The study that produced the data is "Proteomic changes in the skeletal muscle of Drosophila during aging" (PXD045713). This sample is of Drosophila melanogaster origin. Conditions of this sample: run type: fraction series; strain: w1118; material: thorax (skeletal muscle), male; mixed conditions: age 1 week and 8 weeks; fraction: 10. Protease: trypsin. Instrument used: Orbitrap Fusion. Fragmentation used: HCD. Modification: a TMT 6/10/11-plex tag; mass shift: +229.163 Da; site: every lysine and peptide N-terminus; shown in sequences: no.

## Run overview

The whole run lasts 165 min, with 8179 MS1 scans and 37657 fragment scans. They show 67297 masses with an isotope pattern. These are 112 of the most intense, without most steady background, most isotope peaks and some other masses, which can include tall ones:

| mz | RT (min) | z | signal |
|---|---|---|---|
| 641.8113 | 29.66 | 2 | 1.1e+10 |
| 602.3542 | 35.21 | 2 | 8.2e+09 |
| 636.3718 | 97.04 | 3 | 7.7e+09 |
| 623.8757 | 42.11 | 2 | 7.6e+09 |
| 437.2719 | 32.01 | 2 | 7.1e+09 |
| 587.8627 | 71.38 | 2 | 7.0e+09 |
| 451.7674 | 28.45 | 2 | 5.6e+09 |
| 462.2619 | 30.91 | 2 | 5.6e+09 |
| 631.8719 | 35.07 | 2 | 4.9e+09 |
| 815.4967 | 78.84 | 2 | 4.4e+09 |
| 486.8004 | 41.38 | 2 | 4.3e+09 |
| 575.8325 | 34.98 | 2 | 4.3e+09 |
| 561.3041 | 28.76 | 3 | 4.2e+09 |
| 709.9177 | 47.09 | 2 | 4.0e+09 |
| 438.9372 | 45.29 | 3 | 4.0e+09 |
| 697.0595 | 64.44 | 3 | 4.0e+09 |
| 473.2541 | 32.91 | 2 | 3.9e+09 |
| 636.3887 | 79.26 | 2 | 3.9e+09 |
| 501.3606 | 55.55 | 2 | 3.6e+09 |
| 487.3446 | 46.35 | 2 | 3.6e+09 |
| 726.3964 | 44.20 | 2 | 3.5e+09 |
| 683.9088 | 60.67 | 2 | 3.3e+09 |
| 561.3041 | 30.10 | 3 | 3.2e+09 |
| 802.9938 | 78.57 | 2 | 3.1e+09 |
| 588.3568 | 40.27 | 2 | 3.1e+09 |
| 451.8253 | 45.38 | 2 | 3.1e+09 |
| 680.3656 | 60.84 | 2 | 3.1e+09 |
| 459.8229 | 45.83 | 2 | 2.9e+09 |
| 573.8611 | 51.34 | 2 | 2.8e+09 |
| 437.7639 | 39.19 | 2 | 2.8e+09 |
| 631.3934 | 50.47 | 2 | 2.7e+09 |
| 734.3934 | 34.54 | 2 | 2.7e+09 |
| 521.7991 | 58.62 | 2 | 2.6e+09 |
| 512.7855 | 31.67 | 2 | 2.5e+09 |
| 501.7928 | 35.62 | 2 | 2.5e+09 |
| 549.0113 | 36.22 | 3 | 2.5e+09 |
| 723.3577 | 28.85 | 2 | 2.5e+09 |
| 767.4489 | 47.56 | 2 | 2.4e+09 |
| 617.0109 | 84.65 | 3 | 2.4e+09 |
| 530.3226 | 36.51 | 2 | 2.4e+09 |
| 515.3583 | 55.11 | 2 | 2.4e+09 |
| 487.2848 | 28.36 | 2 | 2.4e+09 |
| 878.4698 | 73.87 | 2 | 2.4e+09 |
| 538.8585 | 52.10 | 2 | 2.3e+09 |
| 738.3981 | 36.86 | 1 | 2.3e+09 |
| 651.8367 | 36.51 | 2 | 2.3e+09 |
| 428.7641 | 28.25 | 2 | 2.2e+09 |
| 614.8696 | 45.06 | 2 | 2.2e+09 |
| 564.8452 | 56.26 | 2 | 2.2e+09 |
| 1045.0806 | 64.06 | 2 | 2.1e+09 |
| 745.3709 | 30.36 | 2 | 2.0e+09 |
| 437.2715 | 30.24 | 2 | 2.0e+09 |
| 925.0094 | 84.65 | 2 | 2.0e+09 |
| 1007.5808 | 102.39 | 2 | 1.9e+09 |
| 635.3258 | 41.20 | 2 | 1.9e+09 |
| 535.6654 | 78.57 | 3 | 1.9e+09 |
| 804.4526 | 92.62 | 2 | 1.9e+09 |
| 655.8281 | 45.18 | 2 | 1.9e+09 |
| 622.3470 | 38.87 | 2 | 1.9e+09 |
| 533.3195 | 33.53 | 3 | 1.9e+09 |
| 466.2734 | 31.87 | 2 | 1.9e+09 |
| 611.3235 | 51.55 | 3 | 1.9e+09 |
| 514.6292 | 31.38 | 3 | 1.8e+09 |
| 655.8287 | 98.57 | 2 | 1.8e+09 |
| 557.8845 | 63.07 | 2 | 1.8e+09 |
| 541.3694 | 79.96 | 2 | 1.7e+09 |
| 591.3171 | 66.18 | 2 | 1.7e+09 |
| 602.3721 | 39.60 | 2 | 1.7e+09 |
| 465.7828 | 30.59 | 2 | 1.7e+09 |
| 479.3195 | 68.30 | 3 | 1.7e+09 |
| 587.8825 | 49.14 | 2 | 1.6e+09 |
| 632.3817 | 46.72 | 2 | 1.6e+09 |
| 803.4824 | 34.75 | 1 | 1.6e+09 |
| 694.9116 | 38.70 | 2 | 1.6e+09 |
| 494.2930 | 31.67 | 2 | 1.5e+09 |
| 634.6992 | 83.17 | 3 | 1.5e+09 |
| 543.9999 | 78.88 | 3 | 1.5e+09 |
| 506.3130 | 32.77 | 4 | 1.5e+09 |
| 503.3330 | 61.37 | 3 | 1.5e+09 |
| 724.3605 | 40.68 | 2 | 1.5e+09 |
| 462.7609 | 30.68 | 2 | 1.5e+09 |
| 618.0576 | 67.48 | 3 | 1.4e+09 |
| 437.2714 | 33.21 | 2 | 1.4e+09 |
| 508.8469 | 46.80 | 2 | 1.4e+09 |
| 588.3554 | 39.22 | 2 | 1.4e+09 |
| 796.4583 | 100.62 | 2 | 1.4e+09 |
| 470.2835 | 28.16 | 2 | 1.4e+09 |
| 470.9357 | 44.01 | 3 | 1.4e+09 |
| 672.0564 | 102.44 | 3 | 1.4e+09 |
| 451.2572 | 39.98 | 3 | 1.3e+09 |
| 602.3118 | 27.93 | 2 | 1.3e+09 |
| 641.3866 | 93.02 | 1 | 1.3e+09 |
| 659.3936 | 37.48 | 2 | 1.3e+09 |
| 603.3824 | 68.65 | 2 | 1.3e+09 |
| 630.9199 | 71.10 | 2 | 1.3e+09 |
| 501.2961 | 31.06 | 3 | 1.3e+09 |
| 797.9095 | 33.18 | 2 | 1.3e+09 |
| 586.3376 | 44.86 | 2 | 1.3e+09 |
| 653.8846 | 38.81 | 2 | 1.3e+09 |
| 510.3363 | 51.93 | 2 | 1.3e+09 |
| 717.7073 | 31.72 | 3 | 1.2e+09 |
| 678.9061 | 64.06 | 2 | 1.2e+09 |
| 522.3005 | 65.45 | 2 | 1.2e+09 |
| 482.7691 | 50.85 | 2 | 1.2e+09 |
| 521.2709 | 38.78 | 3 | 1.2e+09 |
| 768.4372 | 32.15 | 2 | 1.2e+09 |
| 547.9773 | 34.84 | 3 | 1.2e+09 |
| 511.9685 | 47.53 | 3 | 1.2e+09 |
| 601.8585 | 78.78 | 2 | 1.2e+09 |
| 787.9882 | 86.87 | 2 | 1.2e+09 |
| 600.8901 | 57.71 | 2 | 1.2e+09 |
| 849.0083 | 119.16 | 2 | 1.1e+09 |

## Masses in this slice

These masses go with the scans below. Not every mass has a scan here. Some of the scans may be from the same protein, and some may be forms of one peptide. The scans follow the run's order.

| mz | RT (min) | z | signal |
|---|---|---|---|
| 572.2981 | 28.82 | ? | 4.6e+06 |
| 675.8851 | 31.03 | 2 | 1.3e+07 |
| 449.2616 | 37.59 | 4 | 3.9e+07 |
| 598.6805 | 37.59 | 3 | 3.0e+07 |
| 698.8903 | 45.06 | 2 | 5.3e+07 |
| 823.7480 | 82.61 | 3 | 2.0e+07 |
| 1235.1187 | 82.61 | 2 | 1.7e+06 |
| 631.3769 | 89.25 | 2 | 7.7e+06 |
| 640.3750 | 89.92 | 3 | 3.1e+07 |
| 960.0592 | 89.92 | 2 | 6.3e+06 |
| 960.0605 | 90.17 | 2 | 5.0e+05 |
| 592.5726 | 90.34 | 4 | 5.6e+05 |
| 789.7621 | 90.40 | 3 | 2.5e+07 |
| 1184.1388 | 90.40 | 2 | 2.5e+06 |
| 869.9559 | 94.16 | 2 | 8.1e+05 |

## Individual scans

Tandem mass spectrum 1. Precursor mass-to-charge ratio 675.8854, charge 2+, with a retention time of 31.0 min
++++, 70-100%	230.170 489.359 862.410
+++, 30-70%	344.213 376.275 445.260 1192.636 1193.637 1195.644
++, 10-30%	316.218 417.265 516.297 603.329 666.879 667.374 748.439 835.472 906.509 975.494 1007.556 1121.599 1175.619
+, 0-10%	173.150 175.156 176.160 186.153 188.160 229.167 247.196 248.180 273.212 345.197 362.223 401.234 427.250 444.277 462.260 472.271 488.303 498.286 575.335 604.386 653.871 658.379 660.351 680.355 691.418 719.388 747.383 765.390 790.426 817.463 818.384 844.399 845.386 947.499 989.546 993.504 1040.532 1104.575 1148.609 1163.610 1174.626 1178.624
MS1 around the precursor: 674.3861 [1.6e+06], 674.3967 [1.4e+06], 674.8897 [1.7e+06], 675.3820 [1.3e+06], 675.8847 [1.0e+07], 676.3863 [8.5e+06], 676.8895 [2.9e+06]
Rank 1: NTASGSDLK
Chance of being right: 0.99
Other contenders: n/a
Source protein: Stretchin-Mlck, isoform U (Strn-Mlck, A0A0B4KG35)
Fragment annotation: {"230.170": "intact tag", "316.218": "a1", "344.213": "b1", "376.275": "y1", "417.265": "a2", "427.250": "b2-H2O", "445.260": "b2", "488.303": "a3", "489.359": "y2", "498.286": "b3-H2O", "516.297": "b3", "575.335": "a4", "603.329": "b4", "604.386": "y3", "660.351": "b5", "666.879": "precursor-H2O++", "667.374": "precursor-NH3++", "691.418": "y4", "719.388": "a6", "747.383": "b6", "748.439": "y5", "817.463": "y6-H2O", "835.472": "y6", "844.399": "b7-H2O", "845.386": "b7-NH3", "862.410": "b7", "906.509": "y7", "947.499": "a8", "975.494": "b8", "989.546": "y8-H2O", "1007.556": "y8"}

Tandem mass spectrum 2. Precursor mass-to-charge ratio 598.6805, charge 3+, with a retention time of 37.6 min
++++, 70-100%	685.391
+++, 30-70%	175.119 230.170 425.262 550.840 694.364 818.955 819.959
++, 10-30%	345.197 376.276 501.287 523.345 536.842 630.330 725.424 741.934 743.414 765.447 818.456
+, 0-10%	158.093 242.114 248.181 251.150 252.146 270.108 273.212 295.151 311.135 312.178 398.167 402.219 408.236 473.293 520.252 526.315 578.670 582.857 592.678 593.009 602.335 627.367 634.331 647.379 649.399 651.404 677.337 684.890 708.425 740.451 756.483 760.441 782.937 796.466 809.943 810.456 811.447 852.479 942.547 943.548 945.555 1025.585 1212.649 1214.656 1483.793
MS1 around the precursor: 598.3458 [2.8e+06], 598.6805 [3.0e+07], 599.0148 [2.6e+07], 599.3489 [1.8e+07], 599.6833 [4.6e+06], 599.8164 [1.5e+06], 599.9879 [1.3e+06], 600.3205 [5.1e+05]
Rank 1: DGVELKPGDIHR
Chance of being right: 0.99
Other contenders: n/a
Source protein: Stretchin-Mlck, isoform U (Strn-Mlck, A0A0B4KG35)
Fragment annotation: {"158.093": "y1-NH3", "175.119": "y1", "230.170": "intact tag", "251.150": "internal IH", "270.108": "internal PGD", "295.151": "y2-NH3", "312.178": "y2", "345.197": "b1", "402.219": "b2", "408.236": "y3-NH3", "425.262": "y3", "473.293": "a3", "501.287": "b3", "520.252": "internal PGDIH", "526.315": "y7++", "550.840": "b6++", "582.857": "y8++", "592.678": "precursor-H2O+++", "593.009": "precursor-NH3+++", "602.335": "a4", "627.367": "internal KPGD", "630.330": "b4", "647.379": "y9++", "677.337": "y6-NH3", "685.391": "b9++", "694.364": "y6", "725.424": "y11++", "741.934": "b10++", "743.414": "b5", "810.456": "b11++"}

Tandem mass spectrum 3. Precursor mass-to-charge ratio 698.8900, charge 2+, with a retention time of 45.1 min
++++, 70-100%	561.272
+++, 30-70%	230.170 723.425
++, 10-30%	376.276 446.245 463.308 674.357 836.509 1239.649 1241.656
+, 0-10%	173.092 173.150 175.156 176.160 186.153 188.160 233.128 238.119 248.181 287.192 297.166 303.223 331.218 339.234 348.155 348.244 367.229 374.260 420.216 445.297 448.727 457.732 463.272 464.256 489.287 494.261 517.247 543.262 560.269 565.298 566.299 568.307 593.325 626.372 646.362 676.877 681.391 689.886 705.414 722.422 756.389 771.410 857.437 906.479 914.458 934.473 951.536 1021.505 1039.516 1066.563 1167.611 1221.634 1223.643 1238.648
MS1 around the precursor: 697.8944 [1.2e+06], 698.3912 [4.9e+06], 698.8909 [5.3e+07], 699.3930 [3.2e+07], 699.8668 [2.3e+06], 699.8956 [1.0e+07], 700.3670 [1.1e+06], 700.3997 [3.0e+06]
Rank 1: TDDLPYSK
Chance of being right: 0.99
Other contenders: n/a
Source protein: Stretchin-Mlck, isoform U (Strn-Mlck, A0A0B4KG35)
Fragment annotation: {"230.170": "intact tag", "303.223": "a1", "331.218": "b1", "348.155": "internal PYS", "376.276": "y1", "445.297": "y2-H2O", "446.245": "b2", "463.308": "y2", "543.262": "b3-H2O", "561.272": "b3", "626.372": "y3", "646.362": "a4", "674.357": "b4", "689.886": "precursor-H2O++", "705.414": "y4-H2O", "723.425": "y4", "771.410": "b5", "836.509": "y5", "906.479": "a6", "934.473": "b6", "951.536": "y6", "1021.505": "b7", "1066.563": "y7"}

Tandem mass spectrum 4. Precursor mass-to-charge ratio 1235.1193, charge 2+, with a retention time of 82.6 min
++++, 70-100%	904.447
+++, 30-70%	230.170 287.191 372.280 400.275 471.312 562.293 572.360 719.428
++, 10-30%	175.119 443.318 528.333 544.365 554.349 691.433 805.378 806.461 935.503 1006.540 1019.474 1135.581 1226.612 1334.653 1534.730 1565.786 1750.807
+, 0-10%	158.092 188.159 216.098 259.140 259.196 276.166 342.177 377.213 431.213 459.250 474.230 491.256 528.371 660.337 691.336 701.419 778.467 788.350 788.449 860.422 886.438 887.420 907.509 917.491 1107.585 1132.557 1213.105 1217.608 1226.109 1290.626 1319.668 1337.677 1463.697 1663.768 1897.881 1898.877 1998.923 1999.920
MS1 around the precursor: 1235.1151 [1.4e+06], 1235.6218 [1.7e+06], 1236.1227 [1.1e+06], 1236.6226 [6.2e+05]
Rank 1: GLATFSEAETTLDVNEANTTR
Chance of being right: 0.99
Other contenders: n/a
Source protein: Stretchin-Mlck, isoform U (Strn-Mlck, A0A0B4KG35)
Fragment annotation: {"158.092": "y1-NH3", "175.119": "y1", "216.098": "internal NT", "230.170": "intact tag", "259.140": "y2-NH3", "259.196": "a1", "276.166": "y2", "287.191": "b1", "372.280": "a2", "377.213": "y3", "400.275": "b2", "431.213": "internal TTLD", "443.318": "a3", "471.312": "b3", "474.230": "y4-NH3", "491.256": "y4", "544.365": "a4", "554.349": "b4-H2O", "562.293": "y5", "572.360": "b4", "691.336": "y6", "691.433": "a5", "701.419": "b5-H2O", "719.428": "b5", "778.467": "a6", "788.350": "y7-NH3", "788.449": "b6-H2O", "805.378": "y7", "806.461": "b6", "886.438": "y8-H2O", "887.420": "y8-NH3", "904.447": "y8", "907.509": "a7", "917.491": "b7-H2O", "935.503": "b7", "1006.540": "b8", "1019.474": "y9", "1107.585": "a9", "1132.557": "y10", "1135.581": "b9", "1226.109": "precursor-H2O++", "1226.612": "precursor-NH3++", "1319.668": "b11-H2O", "1334.653": "y12", "1337.677": "b11", "1463.697": "y13", "1534.730": "y14", "1565.786": "b13", "1663.768": "y15", "1750.807": "y16", "1897.881": "y17", "1898.877": "y17 iso1", "1998.923": "y18", "1999.920": "y18 iso1"}

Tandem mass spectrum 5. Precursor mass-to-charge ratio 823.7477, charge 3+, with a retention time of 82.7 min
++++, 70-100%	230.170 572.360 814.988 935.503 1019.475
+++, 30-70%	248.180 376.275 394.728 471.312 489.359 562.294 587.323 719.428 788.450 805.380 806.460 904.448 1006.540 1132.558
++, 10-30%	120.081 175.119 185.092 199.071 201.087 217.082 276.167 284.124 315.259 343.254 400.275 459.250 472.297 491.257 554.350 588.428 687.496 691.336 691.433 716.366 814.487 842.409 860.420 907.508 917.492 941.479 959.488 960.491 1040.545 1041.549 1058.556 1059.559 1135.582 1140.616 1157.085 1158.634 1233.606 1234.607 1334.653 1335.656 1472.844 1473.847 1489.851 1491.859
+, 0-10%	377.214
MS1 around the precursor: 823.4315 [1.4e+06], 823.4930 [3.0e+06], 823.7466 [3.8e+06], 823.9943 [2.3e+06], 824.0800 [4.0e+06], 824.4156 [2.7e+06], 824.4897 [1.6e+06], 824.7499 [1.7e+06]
Same neutral mass as scan 4, at another charge and at about the same time. The peaks in common include that scan's y4, y5, y6, y7, y8, y9, y10 and y12.
Rank 1: GLATFSEAETTLDVNEANTTR
Chance of being right: 0.99
Other contenders: n/a
Source protein: Stretchin-Mlck, isoform U (Strn-Mlck, A0A0B4KG35)
Fragment annotation: {"120.081": "imm. F", "175.119": "y1", "199.071": "internal SE-H2O", "201.087": "internal EA", "217.082": "internal SE", "230.170": "intact tag", "276.167": "y2", "377.214": "y3", "400.275": "b2", "471.312": "b3", "491.257": "y4", "554.350": "b4-H2O", "562.294": "y5", "572.360": "b4", "691.336": "y6", "691.433": "a5", "719.428": "b5", "788.450": "b6-H2O", "805.380": "y7", "806.460": "b6", "904.448": "y8", "907.508": "a7", "917.492": "b7-H2O", "935.503": "b7", "1006.540": "b8", "1019.475": "y9", "1132.558": "y10", "1135.582": "b9", "1233.606": "y11", "1234.607": "y11 iso1", "1334.653": "y12", "1335.656": "y12 iso1"}

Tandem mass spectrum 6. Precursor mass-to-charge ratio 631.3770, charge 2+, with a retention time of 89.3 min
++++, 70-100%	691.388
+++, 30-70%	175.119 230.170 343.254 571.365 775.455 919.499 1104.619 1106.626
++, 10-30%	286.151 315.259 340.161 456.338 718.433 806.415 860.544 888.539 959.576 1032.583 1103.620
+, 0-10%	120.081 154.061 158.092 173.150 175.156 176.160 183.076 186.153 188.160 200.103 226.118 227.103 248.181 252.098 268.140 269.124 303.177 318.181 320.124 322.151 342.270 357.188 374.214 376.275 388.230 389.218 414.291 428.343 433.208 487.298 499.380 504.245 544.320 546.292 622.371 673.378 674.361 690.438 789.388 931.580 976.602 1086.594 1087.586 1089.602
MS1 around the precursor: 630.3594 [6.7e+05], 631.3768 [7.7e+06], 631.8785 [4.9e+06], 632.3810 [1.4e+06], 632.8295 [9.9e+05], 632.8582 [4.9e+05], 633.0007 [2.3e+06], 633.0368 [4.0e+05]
Rank 1: IIDFGLAQR
Chance of being right: 0.99
Other contenders: n/a
Source protein: Stretchin-Mlck, isoform U (Strn-Mlck, A0A0B4KG35)
Fragment annotation: {"120.081": "imm. F", "158.092": "y1-NH3", "175.119": "y1", "200.103": "internal AQ", "230.170": "intact tag", "286.151": "y2-NH3", "303.177": "y2", "315.259": "a1", "318.181": "internal FGL", "320.124": "internal DFG", "343.254": "b1", "357.188": "y3-NH3", "374.214": "y3", "389.218": "internal FGLA", "428.343": "a2", "433.208": "internal IDFG", "456.338": "b2", "487.298": "y4", "544.320": "y5", "571.365": "b3", "622.371": "precursor-H2O++", "674.361": "y6-NH3", "690.438": "a4", "691.388": "y6", "718.433": "b4", "775.455": "b5", "789.388": "y7-NH3", "806.415": "y7", "860.544": "a6", "888.539": "b6", "919.499": "y8", "931.580": "a7", "959.576": "b7"}

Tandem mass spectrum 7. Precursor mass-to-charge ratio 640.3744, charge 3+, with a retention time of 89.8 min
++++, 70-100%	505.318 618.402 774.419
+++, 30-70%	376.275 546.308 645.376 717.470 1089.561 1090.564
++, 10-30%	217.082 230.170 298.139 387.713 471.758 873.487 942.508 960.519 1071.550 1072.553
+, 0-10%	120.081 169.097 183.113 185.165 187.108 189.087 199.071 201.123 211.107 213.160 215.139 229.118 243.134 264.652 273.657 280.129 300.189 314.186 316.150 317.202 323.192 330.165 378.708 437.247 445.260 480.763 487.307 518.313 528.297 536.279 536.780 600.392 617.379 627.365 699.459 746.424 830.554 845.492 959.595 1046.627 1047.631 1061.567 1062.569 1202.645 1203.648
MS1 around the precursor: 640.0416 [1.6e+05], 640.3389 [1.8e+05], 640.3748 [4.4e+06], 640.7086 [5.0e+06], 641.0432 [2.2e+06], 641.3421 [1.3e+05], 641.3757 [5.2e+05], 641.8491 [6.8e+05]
Rank 1: SQTVEVSEIVLEK
Chance of being right: 0.99
Other contenders: n/a
Source protein: Stretchin-Mlck, isoform U (Strn-Mlck, A0A0B4KG35)
Fragment annotation: {"169.097": "internal VS-H2O", "183.113": "internal TV-H2O", "185.165": "internal IV-CO", "187.108": "internal VS", "189.087": "internal SE-CO", "199.071": "internal SE-H2O", "201.123": "internal TV", "211.107": "internal VE-H2O", "213.160": "internal IV", "215.139": "internal EI-CO", "217.082": "internal SE", "229.118": "internal VE", "230.170": "intact tag", "243.134": "internal EI", "298.139": "internal EVS-H2O", "316.150": "internal EVS", "317.202": "b1", "330.165": "internal TVE", "376.275": "y1", "445.260": "b2", "487.307": "y2-H2O", "505.318": "y2", "518.313": "a3", "528.297": "b3-H2O", "546.308": "b3", "600.392": "y3-H2O", "617.379": "a4", "618.402": "y3", "627.365": "b4-H2O", "645.376": "b4", "699.459": "y4-H2O", "717.470": "y4", "746.424": "a5", "774.419": "b5", "830.554": "y5", "845.492": "a6", "873.487": "b6", "942.508": "b7-H2O", "959.595": "y6", "960.519": "b7", "1046.627": "y7", "1047.631": "y7 iso1", "1061.567": "a8", "1062.569": "a8 iso1", "1071.550": "b8-H2O", "1072.553": "b8-H2O iso1", "1089.561": "b8", "1090.564": "b8 iso1", "1202.645": "b9", "1203.648": "b9 iso1"}

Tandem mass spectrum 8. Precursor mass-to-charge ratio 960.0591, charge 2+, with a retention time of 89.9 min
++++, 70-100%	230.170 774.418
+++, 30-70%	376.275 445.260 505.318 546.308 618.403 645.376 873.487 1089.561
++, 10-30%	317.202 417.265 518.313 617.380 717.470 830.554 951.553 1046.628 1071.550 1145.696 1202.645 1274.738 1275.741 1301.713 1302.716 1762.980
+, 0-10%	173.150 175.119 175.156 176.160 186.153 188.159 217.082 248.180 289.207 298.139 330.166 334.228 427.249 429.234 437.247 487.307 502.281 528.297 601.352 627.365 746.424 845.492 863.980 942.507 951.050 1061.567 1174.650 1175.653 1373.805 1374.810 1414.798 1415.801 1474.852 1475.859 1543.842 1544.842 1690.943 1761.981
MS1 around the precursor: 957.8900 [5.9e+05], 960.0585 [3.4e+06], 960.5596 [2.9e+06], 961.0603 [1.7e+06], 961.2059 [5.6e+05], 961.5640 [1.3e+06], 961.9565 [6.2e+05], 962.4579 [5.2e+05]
Same neutral mass as scan 7, at another charge and at about the same time. Shared peaks include scan 7's b8, b9, y1, y2, y3, y4, y5 and y7.
Rank 1: SQTVEVSEIVLEK
Chance of being right: 0.99
Other contenders: n/a
Source protein: Stretchin-Mlck, isoform U (Strn-Mlck, A0A0B4KG35)
Fragment annotation: {"217.082": "internal SE", "230.170": "intact tag", "289.207": "a1", "317.202": "b1", "330.166": "internal TVE", "376.275": "y1", "417.265": "a2", "427.249": "b2-H2O", "429.234": "internal TVEV", "445.260": "b2", "487.307": "y2-H2O", "505.318": "y2", "518.313": "a3", "528.297": "b3-H2O", "546.308": "b3", "617.380": "a4", "618.403": "y3", "627.365": "b4-H2O", "645.376": "b4", "717.470": "y4", "746.424": "a5", "774.418": "b5", "830.554": "y5", "845.492": "a6", "873.487": "b6", "942.507": "b7-H2O", "951.050": "precursor-H2O++", "951.553": "precursor-NH3++", "1046.628": "y7", "1061.567": "a8", "1071.550": "b8-H2O", "1089.561": "b8", "1145.696": "y8", "1174.650": "a9", "1175.653": "a9 iso1", "1202.645": "b9", "1274.738": "y9", "1275.741": "y9 iso1", "1301.713": "b10", "1302.716": "b10 iso1", "1373.805": "y10", "1414.798": "b11", "1474.852": "y11", "1543.842": "b12", "1544.842": "b12 iso1"}

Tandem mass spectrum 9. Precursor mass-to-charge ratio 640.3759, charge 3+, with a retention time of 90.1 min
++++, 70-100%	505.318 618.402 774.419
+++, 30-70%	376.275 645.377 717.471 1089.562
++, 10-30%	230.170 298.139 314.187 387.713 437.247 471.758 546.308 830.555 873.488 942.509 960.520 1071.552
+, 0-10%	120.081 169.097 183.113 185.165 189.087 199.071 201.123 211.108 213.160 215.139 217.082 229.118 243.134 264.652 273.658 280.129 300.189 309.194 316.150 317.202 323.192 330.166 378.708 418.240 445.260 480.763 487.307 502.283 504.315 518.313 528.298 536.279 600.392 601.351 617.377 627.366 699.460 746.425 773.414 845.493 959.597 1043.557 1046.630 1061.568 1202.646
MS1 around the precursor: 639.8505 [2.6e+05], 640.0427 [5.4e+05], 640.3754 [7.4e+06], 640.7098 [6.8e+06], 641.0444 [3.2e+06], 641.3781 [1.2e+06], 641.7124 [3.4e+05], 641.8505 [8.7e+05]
Same neutral mass as scan 8, at another charge and at about the same time. The peaks in common include scan 8's b8, b9, y1, y2, y3, y4, y5 and y7.
Rank 1: SQTVEVSEIVLEK
Chance of being right: 0.99
Other contenders: n/a
Source protein: Stretchin-Mlck, isoform U (Strn-Mlck, A0A0B4KG35)
Fragment annotation: {"183.113": "internal TV-H2O", "185.165": "internal IV-CO", "189.087": "internal SE-CO", "199.071": "internal SE-H2O", "201.123": "internal TV", "211.108": "internal VE-H2O", "213.160": "internal IV", "215.139": "internal EI-CO", "217.082": "internal SE", "229.118": "internal VE", "230.170": "intact tag", "243.134": "internal EI", "298.139": "internal EVS-H2O", "316.150": "internal EVS", "317.202": "b1", "330.166": "internal TVE", "376.275": "y1", "445.260": "b2", "487.307": "y2-H2O", "505.318": "y2", "518.313": "a3", "528.298": "b3-H2O", "546.308": "b3", "600.392": "y3-H2O", "617.377": "a4", "618.402": "y3", "627.366": "b4-H2O", "645.377": "b4", "699.460": "y4-H2O", "717.471": "y4", "746.425": "a5", "774.419": "b5", "830.555": "y5", "845.493": "a6", "873.488": "b6", "942.509": "b7-H2O", "959.597": "y6", "960.520": "b7", "1046.630": "y7", "1061.568": "a8", "1071.552": "b8-H2O", "1089.562": "b8", "1202.646": "b9"}

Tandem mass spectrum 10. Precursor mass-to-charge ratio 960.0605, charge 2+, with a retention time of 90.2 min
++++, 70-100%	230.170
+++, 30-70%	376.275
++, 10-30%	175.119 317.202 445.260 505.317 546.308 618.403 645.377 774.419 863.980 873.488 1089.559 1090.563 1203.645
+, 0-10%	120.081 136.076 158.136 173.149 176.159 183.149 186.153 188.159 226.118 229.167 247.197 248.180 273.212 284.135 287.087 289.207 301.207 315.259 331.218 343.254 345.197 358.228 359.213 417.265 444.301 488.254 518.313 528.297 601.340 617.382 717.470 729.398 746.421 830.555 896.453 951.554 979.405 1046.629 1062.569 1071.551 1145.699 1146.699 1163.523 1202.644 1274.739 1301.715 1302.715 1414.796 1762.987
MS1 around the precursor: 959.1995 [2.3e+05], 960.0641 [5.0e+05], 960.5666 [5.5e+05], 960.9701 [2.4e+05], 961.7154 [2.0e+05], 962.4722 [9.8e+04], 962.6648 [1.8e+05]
The same neutral mass as scan 9, in a different charge state and at about the same time. Recurring here: scan 9's b8, b9, y1, y2, y3, y4, y5 and y7.
Rank 1: SQTVEVSEIVLEK
Chance of being right: 0.99
Other contenders: n/a
Source protein: Stretchin-Mlck, isoform U (Strn-Mlck, A0A0B4KG35)
Fragment annotation: {"230.170": "intact tag", "289.207": "a1", "317.202": "b1", "376.275": "y1", "417.265": "a2", "445.260": "b2", "505.317": "y2", "518.313": "a3", "528.297": "b3-H2O", "546.308": "b3", "617.382": "a4", "618.403": "y3", "645.377": "b4", "717.470": "y4", "746.421": "a5", "774.419": "b5", "830.555": "y5", "873.488": "b6", "1046.629": "y7", "1071.551": "b8-H2O", "1089.559": "b8", "1090.563": "b8 iso1", "1145.699": "y8", "1146.699": "y8 iso1", "1202.644": "b9", "1274.739": "y9", "1301.715": "b10", "1414.796": "b11"}

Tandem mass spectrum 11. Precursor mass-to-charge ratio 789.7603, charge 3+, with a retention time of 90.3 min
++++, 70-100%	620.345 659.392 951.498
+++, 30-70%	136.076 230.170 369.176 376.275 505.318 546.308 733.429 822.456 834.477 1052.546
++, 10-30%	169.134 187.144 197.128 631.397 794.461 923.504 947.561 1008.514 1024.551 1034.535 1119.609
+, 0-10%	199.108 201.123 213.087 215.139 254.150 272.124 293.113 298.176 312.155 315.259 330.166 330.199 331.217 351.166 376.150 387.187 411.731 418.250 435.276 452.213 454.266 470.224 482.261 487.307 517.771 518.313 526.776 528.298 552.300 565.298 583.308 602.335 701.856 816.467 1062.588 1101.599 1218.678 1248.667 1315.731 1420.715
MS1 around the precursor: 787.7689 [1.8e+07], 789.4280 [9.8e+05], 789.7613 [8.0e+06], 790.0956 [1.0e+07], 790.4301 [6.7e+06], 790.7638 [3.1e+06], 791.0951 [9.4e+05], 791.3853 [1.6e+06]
Rank 1: TSQLYETPVGDITIDEK
Chance of being right: 0.99
Other contenders: n/a
Source protein: Stretchin-Mlck, isoform U (Strn-Mlck, A0A0B4KG35)
Fragment annotation: {"136.076": "imm. Y", "169.134": "internal PV-CO", "187.144": "internal IT-CO", "197.128": "internal PV", "199.108": "internal TP", "215.139": "internal IT", "230.170": "intact tag", "254.150": "internal PVG", "272.124": "internal VGD", "293.113": "internal YE", "298.176": "internal TPV", "312.155": "internal DIT-H2O", "330.166": "internal DIT", "331.217": "b1", "369.176": "internal PVGD", "376.275": "y1", "387.187": "internal GDIT", "418.250": "b2", "482.261": "internal PVGDI", "487.307": "y2-H2O", "505.318": "y2", "518.313": "a3", "528.298": "b3-H2O", "546.308": "b3", "583.308": "internal PVGDIT", "602.335": "y3-H2O", "620.345": "y3", "631.397": "a4", "659.392": "b4", "733.429": "y4", "794.461": "a5", "816.467": "y5-H2O", "822.456": "b5", "834.477": "y5", "923.504": "a6", "947.561": "y6", "951.498": "b6", "1024.551": "a7", "1034.535": "b7-H2O", "1052.546": "b7", "1062.588": "y7", "1101.599": "y8-H2O", "1119.609": "y8", "1218.678": "y9", "1248.667": "b9", "1315.731": "y10", "1420.715": "b11"}

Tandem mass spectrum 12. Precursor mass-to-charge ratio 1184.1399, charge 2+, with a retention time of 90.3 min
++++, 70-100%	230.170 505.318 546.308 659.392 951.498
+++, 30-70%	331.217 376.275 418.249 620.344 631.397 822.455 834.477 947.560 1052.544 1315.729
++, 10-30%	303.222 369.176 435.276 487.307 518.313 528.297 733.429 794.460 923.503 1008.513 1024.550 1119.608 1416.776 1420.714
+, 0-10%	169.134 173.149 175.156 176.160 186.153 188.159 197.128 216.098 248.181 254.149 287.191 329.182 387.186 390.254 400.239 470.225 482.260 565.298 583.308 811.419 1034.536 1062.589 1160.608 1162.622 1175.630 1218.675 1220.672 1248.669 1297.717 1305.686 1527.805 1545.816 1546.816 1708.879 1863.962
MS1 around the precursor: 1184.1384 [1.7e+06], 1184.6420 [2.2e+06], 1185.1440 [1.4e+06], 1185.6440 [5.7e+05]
Same neutral mass as scan 11, at another charge and at about the same time. Shared peaks include that scan's y3, y4, y5, y6, y7, y8, y9 and y10.
Rank 1: TSQLYETPVGDITIDEK
Chance of being right: 0.99
Other contenders: n/a
Source protein: Stretchin-Mlck, isoform U (Strn-Mlck, A0A0B4KG35)
Fragment annotation: {"169.134": "internal PV-CO", "197.128": "internal PV", "216.098": "internal SQ", "230.170": "intact tag", "254.149": "internal PVG", "303.222": "a1", "329.182": "internal SQL", "331.217": "b1", "369.176": "internal PVGD", "376.275": "y1", "387.186": "internal GDIT", "390.254": "a2", "400.239": "b2-H2O", "418.249": "b2", "482.260": "internal PVGDI", "487.307": "y2-H2O", "505.318": "y2", "518.313": "a3", "528.297": "b3-H2O", "546.308": "b3", "583.308": "internal PVGDIT", "620.344": "y3", "631.397": "a4", "659.392": "b4", "733.429": "y4", "794.460": "a5", "822.455": "b5", "834.477": "y5", "923.503": "a6", "947.560": "y6", "951.498": "b6", "1024.550": "a7", "1034.536": "b7-H2O", "1052.544": "b7", "1062.589": "y7", "1119.608": "y8", "1175.630": "precursor-NH3++", "1218.675": "y9", "1220.672": "a9", "1248.669": "b9", "1297.717": "y10-H2O", "1305.686": "b10", "1315.729": "y10", "1416.776": "y11", "1420.714": "b11", "1527.805": "y12-H2O", "1545.816": "y12", "1546.816": "y12 iso1", "1708.879": "y13"}

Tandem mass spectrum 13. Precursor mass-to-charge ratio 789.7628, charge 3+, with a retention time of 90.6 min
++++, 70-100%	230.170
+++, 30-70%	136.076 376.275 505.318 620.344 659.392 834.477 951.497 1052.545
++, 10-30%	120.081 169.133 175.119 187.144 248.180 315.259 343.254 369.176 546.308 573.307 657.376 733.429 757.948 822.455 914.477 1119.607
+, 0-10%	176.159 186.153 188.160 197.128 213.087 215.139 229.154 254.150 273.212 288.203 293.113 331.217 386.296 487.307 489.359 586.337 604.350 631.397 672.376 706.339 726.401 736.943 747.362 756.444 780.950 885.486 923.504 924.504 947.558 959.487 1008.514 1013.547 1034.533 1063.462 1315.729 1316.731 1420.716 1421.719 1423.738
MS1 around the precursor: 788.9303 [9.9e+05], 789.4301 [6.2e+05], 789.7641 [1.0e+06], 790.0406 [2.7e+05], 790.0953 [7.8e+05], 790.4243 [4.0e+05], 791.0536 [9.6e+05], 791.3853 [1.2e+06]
The same neutral mass as scan 12, at another charge and at about the same time. Shared peaks include that scan's y1, y2, y3, y4, y5, y6, y8 and y10.
Rank 1: TSQLYETPVGDITIDEK
Chance of being right: 0.99
Other contenders: n/a
Source protein: Stretchin-Mlck, isoform U (Strn-Mlck, A0A0B4KG35)
Fragment annotation: {"136.076": "imm. Y", "169.133": "internal PV-CO", "187.144": "internal IT-CO", "197.128": "internal PV", "215.139": "internal IT", "230.170": "intact tag", "254.150": "internal PVG", "293.113": "internal YE", "331.217": "b1", "369.176": "internal PVGD", "376.275": "y1", "487.307": "y2-H2O", "505.318": "y2", "546.308": "b3", "620.344": "y3", "631.397": "a4", "659.392": "b4", "733.429": "y4", "822.455": "b5", "834.477": "y5", "923.504": "a6", "924.504": "a6 iso1", "947.558": "y6", "951.497": "b6", "1034.533": "b7-H2O", "1052.545": "b7", "1119.607": "y8", "1315.729": "y10", "1316.731": "y10 iso1", "1420.716": "b11", "1421.719": "b11 iso1"}
Likely interfering peptide: LDDVQGGVFFSNDEDLTNR [z=3] - y1 175.119, b3 573.307, b4 672.376, y6 747.362, b7 914.477, b8 1013.547, y9 1063.462

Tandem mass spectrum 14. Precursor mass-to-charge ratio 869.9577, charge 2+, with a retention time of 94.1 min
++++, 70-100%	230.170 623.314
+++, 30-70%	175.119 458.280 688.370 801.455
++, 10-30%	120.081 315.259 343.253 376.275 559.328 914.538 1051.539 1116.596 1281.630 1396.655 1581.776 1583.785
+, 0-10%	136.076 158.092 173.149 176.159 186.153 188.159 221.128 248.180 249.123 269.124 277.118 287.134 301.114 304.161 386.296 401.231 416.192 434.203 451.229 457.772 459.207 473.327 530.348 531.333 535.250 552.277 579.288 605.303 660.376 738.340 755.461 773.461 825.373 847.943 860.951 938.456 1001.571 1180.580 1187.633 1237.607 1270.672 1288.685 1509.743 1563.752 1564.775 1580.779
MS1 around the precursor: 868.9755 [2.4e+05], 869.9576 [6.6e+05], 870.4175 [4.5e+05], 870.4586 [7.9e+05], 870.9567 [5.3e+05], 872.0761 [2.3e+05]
Rank 1: IDTELLSDATFER
Chance of being right: 0.99
Other contenders: n/a
Source protein: Protein male-specific lethal-1 (msl-1, P50535)
Fragment annotation: {"120.081": "imm. F", "158.092": "y1-NH3", "175.119": "y1", "221.128": "internal TF-CO", "230.170": "intact tag", "249.123": "internal TF", "277.118": "internal FE", "287.134": "y2-NH3", "304.161": "y2", "315.259": "a1", "343.253": "b1", "434.203": "y3-NH3", "451.229": "y3", "458.280": "b2", "459.207": "internal DTEL", "531.333": "a3", "535.250": "y4-NH3", "552.277": "y4", "559.328": "b3", "605.303": "y5-H2O", "623.314": "y5", "660.376": "a4", "688.370": "b4", "738.340": "y6", "773.461": "a5", "801.455": "b5", "825.373": "y7", "860.951": "precursor-H2O++", "914.538": "b6", "938.456": "y8", "1001.571": "b7", "1051.539": "y9", "1116.596": "b8", "1180.580": "y10", "1187.633": "b9", "1270.672": "b10-H2O", "1281.630": "y11", "1288.685": "b10", "1396.655": "y12"}

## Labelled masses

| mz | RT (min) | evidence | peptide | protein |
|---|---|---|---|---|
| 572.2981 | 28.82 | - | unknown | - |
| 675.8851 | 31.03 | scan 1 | NTASGSDLK | Strn-Mlck |
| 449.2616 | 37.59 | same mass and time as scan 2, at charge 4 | DGVELKPGDIHR | Strn-Mlck |
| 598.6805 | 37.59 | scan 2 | DGVELKPGDIHR | Strn-Mlck |
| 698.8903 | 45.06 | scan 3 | TDDLPYSK | Strn-Mlck |
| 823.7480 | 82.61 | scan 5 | GLATFSEAETTLDVNEANTTR | Strn-Mlck |
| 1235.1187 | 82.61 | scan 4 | GLATFSEAETTLDVNEANTTR | Strn-Mlck |
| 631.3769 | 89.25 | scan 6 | IIDFGLAQR | Strn-Mlck |
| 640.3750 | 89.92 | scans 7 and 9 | SQTVEVSEIVLEK | Strn-Mlck |
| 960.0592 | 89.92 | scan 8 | SQTVEVSEIVLEK | Strn-Mlck |
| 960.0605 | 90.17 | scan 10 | SQTVEVSEIVLEK | Strn-Mlck |
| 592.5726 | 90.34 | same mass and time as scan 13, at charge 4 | TSQLYETPVGDITIDEK | Strn-Mlck |
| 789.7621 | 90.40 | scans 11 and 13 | TSQLYETPVGDITIDEK | Strn-Mlck |
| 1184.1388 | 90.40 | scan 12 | TSQLYETPVGDITIDEK | Strn-Mlck |
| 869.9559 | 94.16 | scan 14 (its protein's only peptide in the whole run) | IDTELLSDATFER | msl-1 (rests on one peptide) |

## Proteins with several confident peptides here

- Scans 1, 2, 3, 4, 5, 6, 7, 8, 9, 10, 11, 12 and 13: 7 peptides of Stretchin-Mlck, isoform U (Strn-Mlck, A0A0B4KG35). These scans cover residues 671-682, 749-765, 1606-1626, 5116-5128, 5310-5318, 6653-6660 and 7760-7768 of its 8255 residues.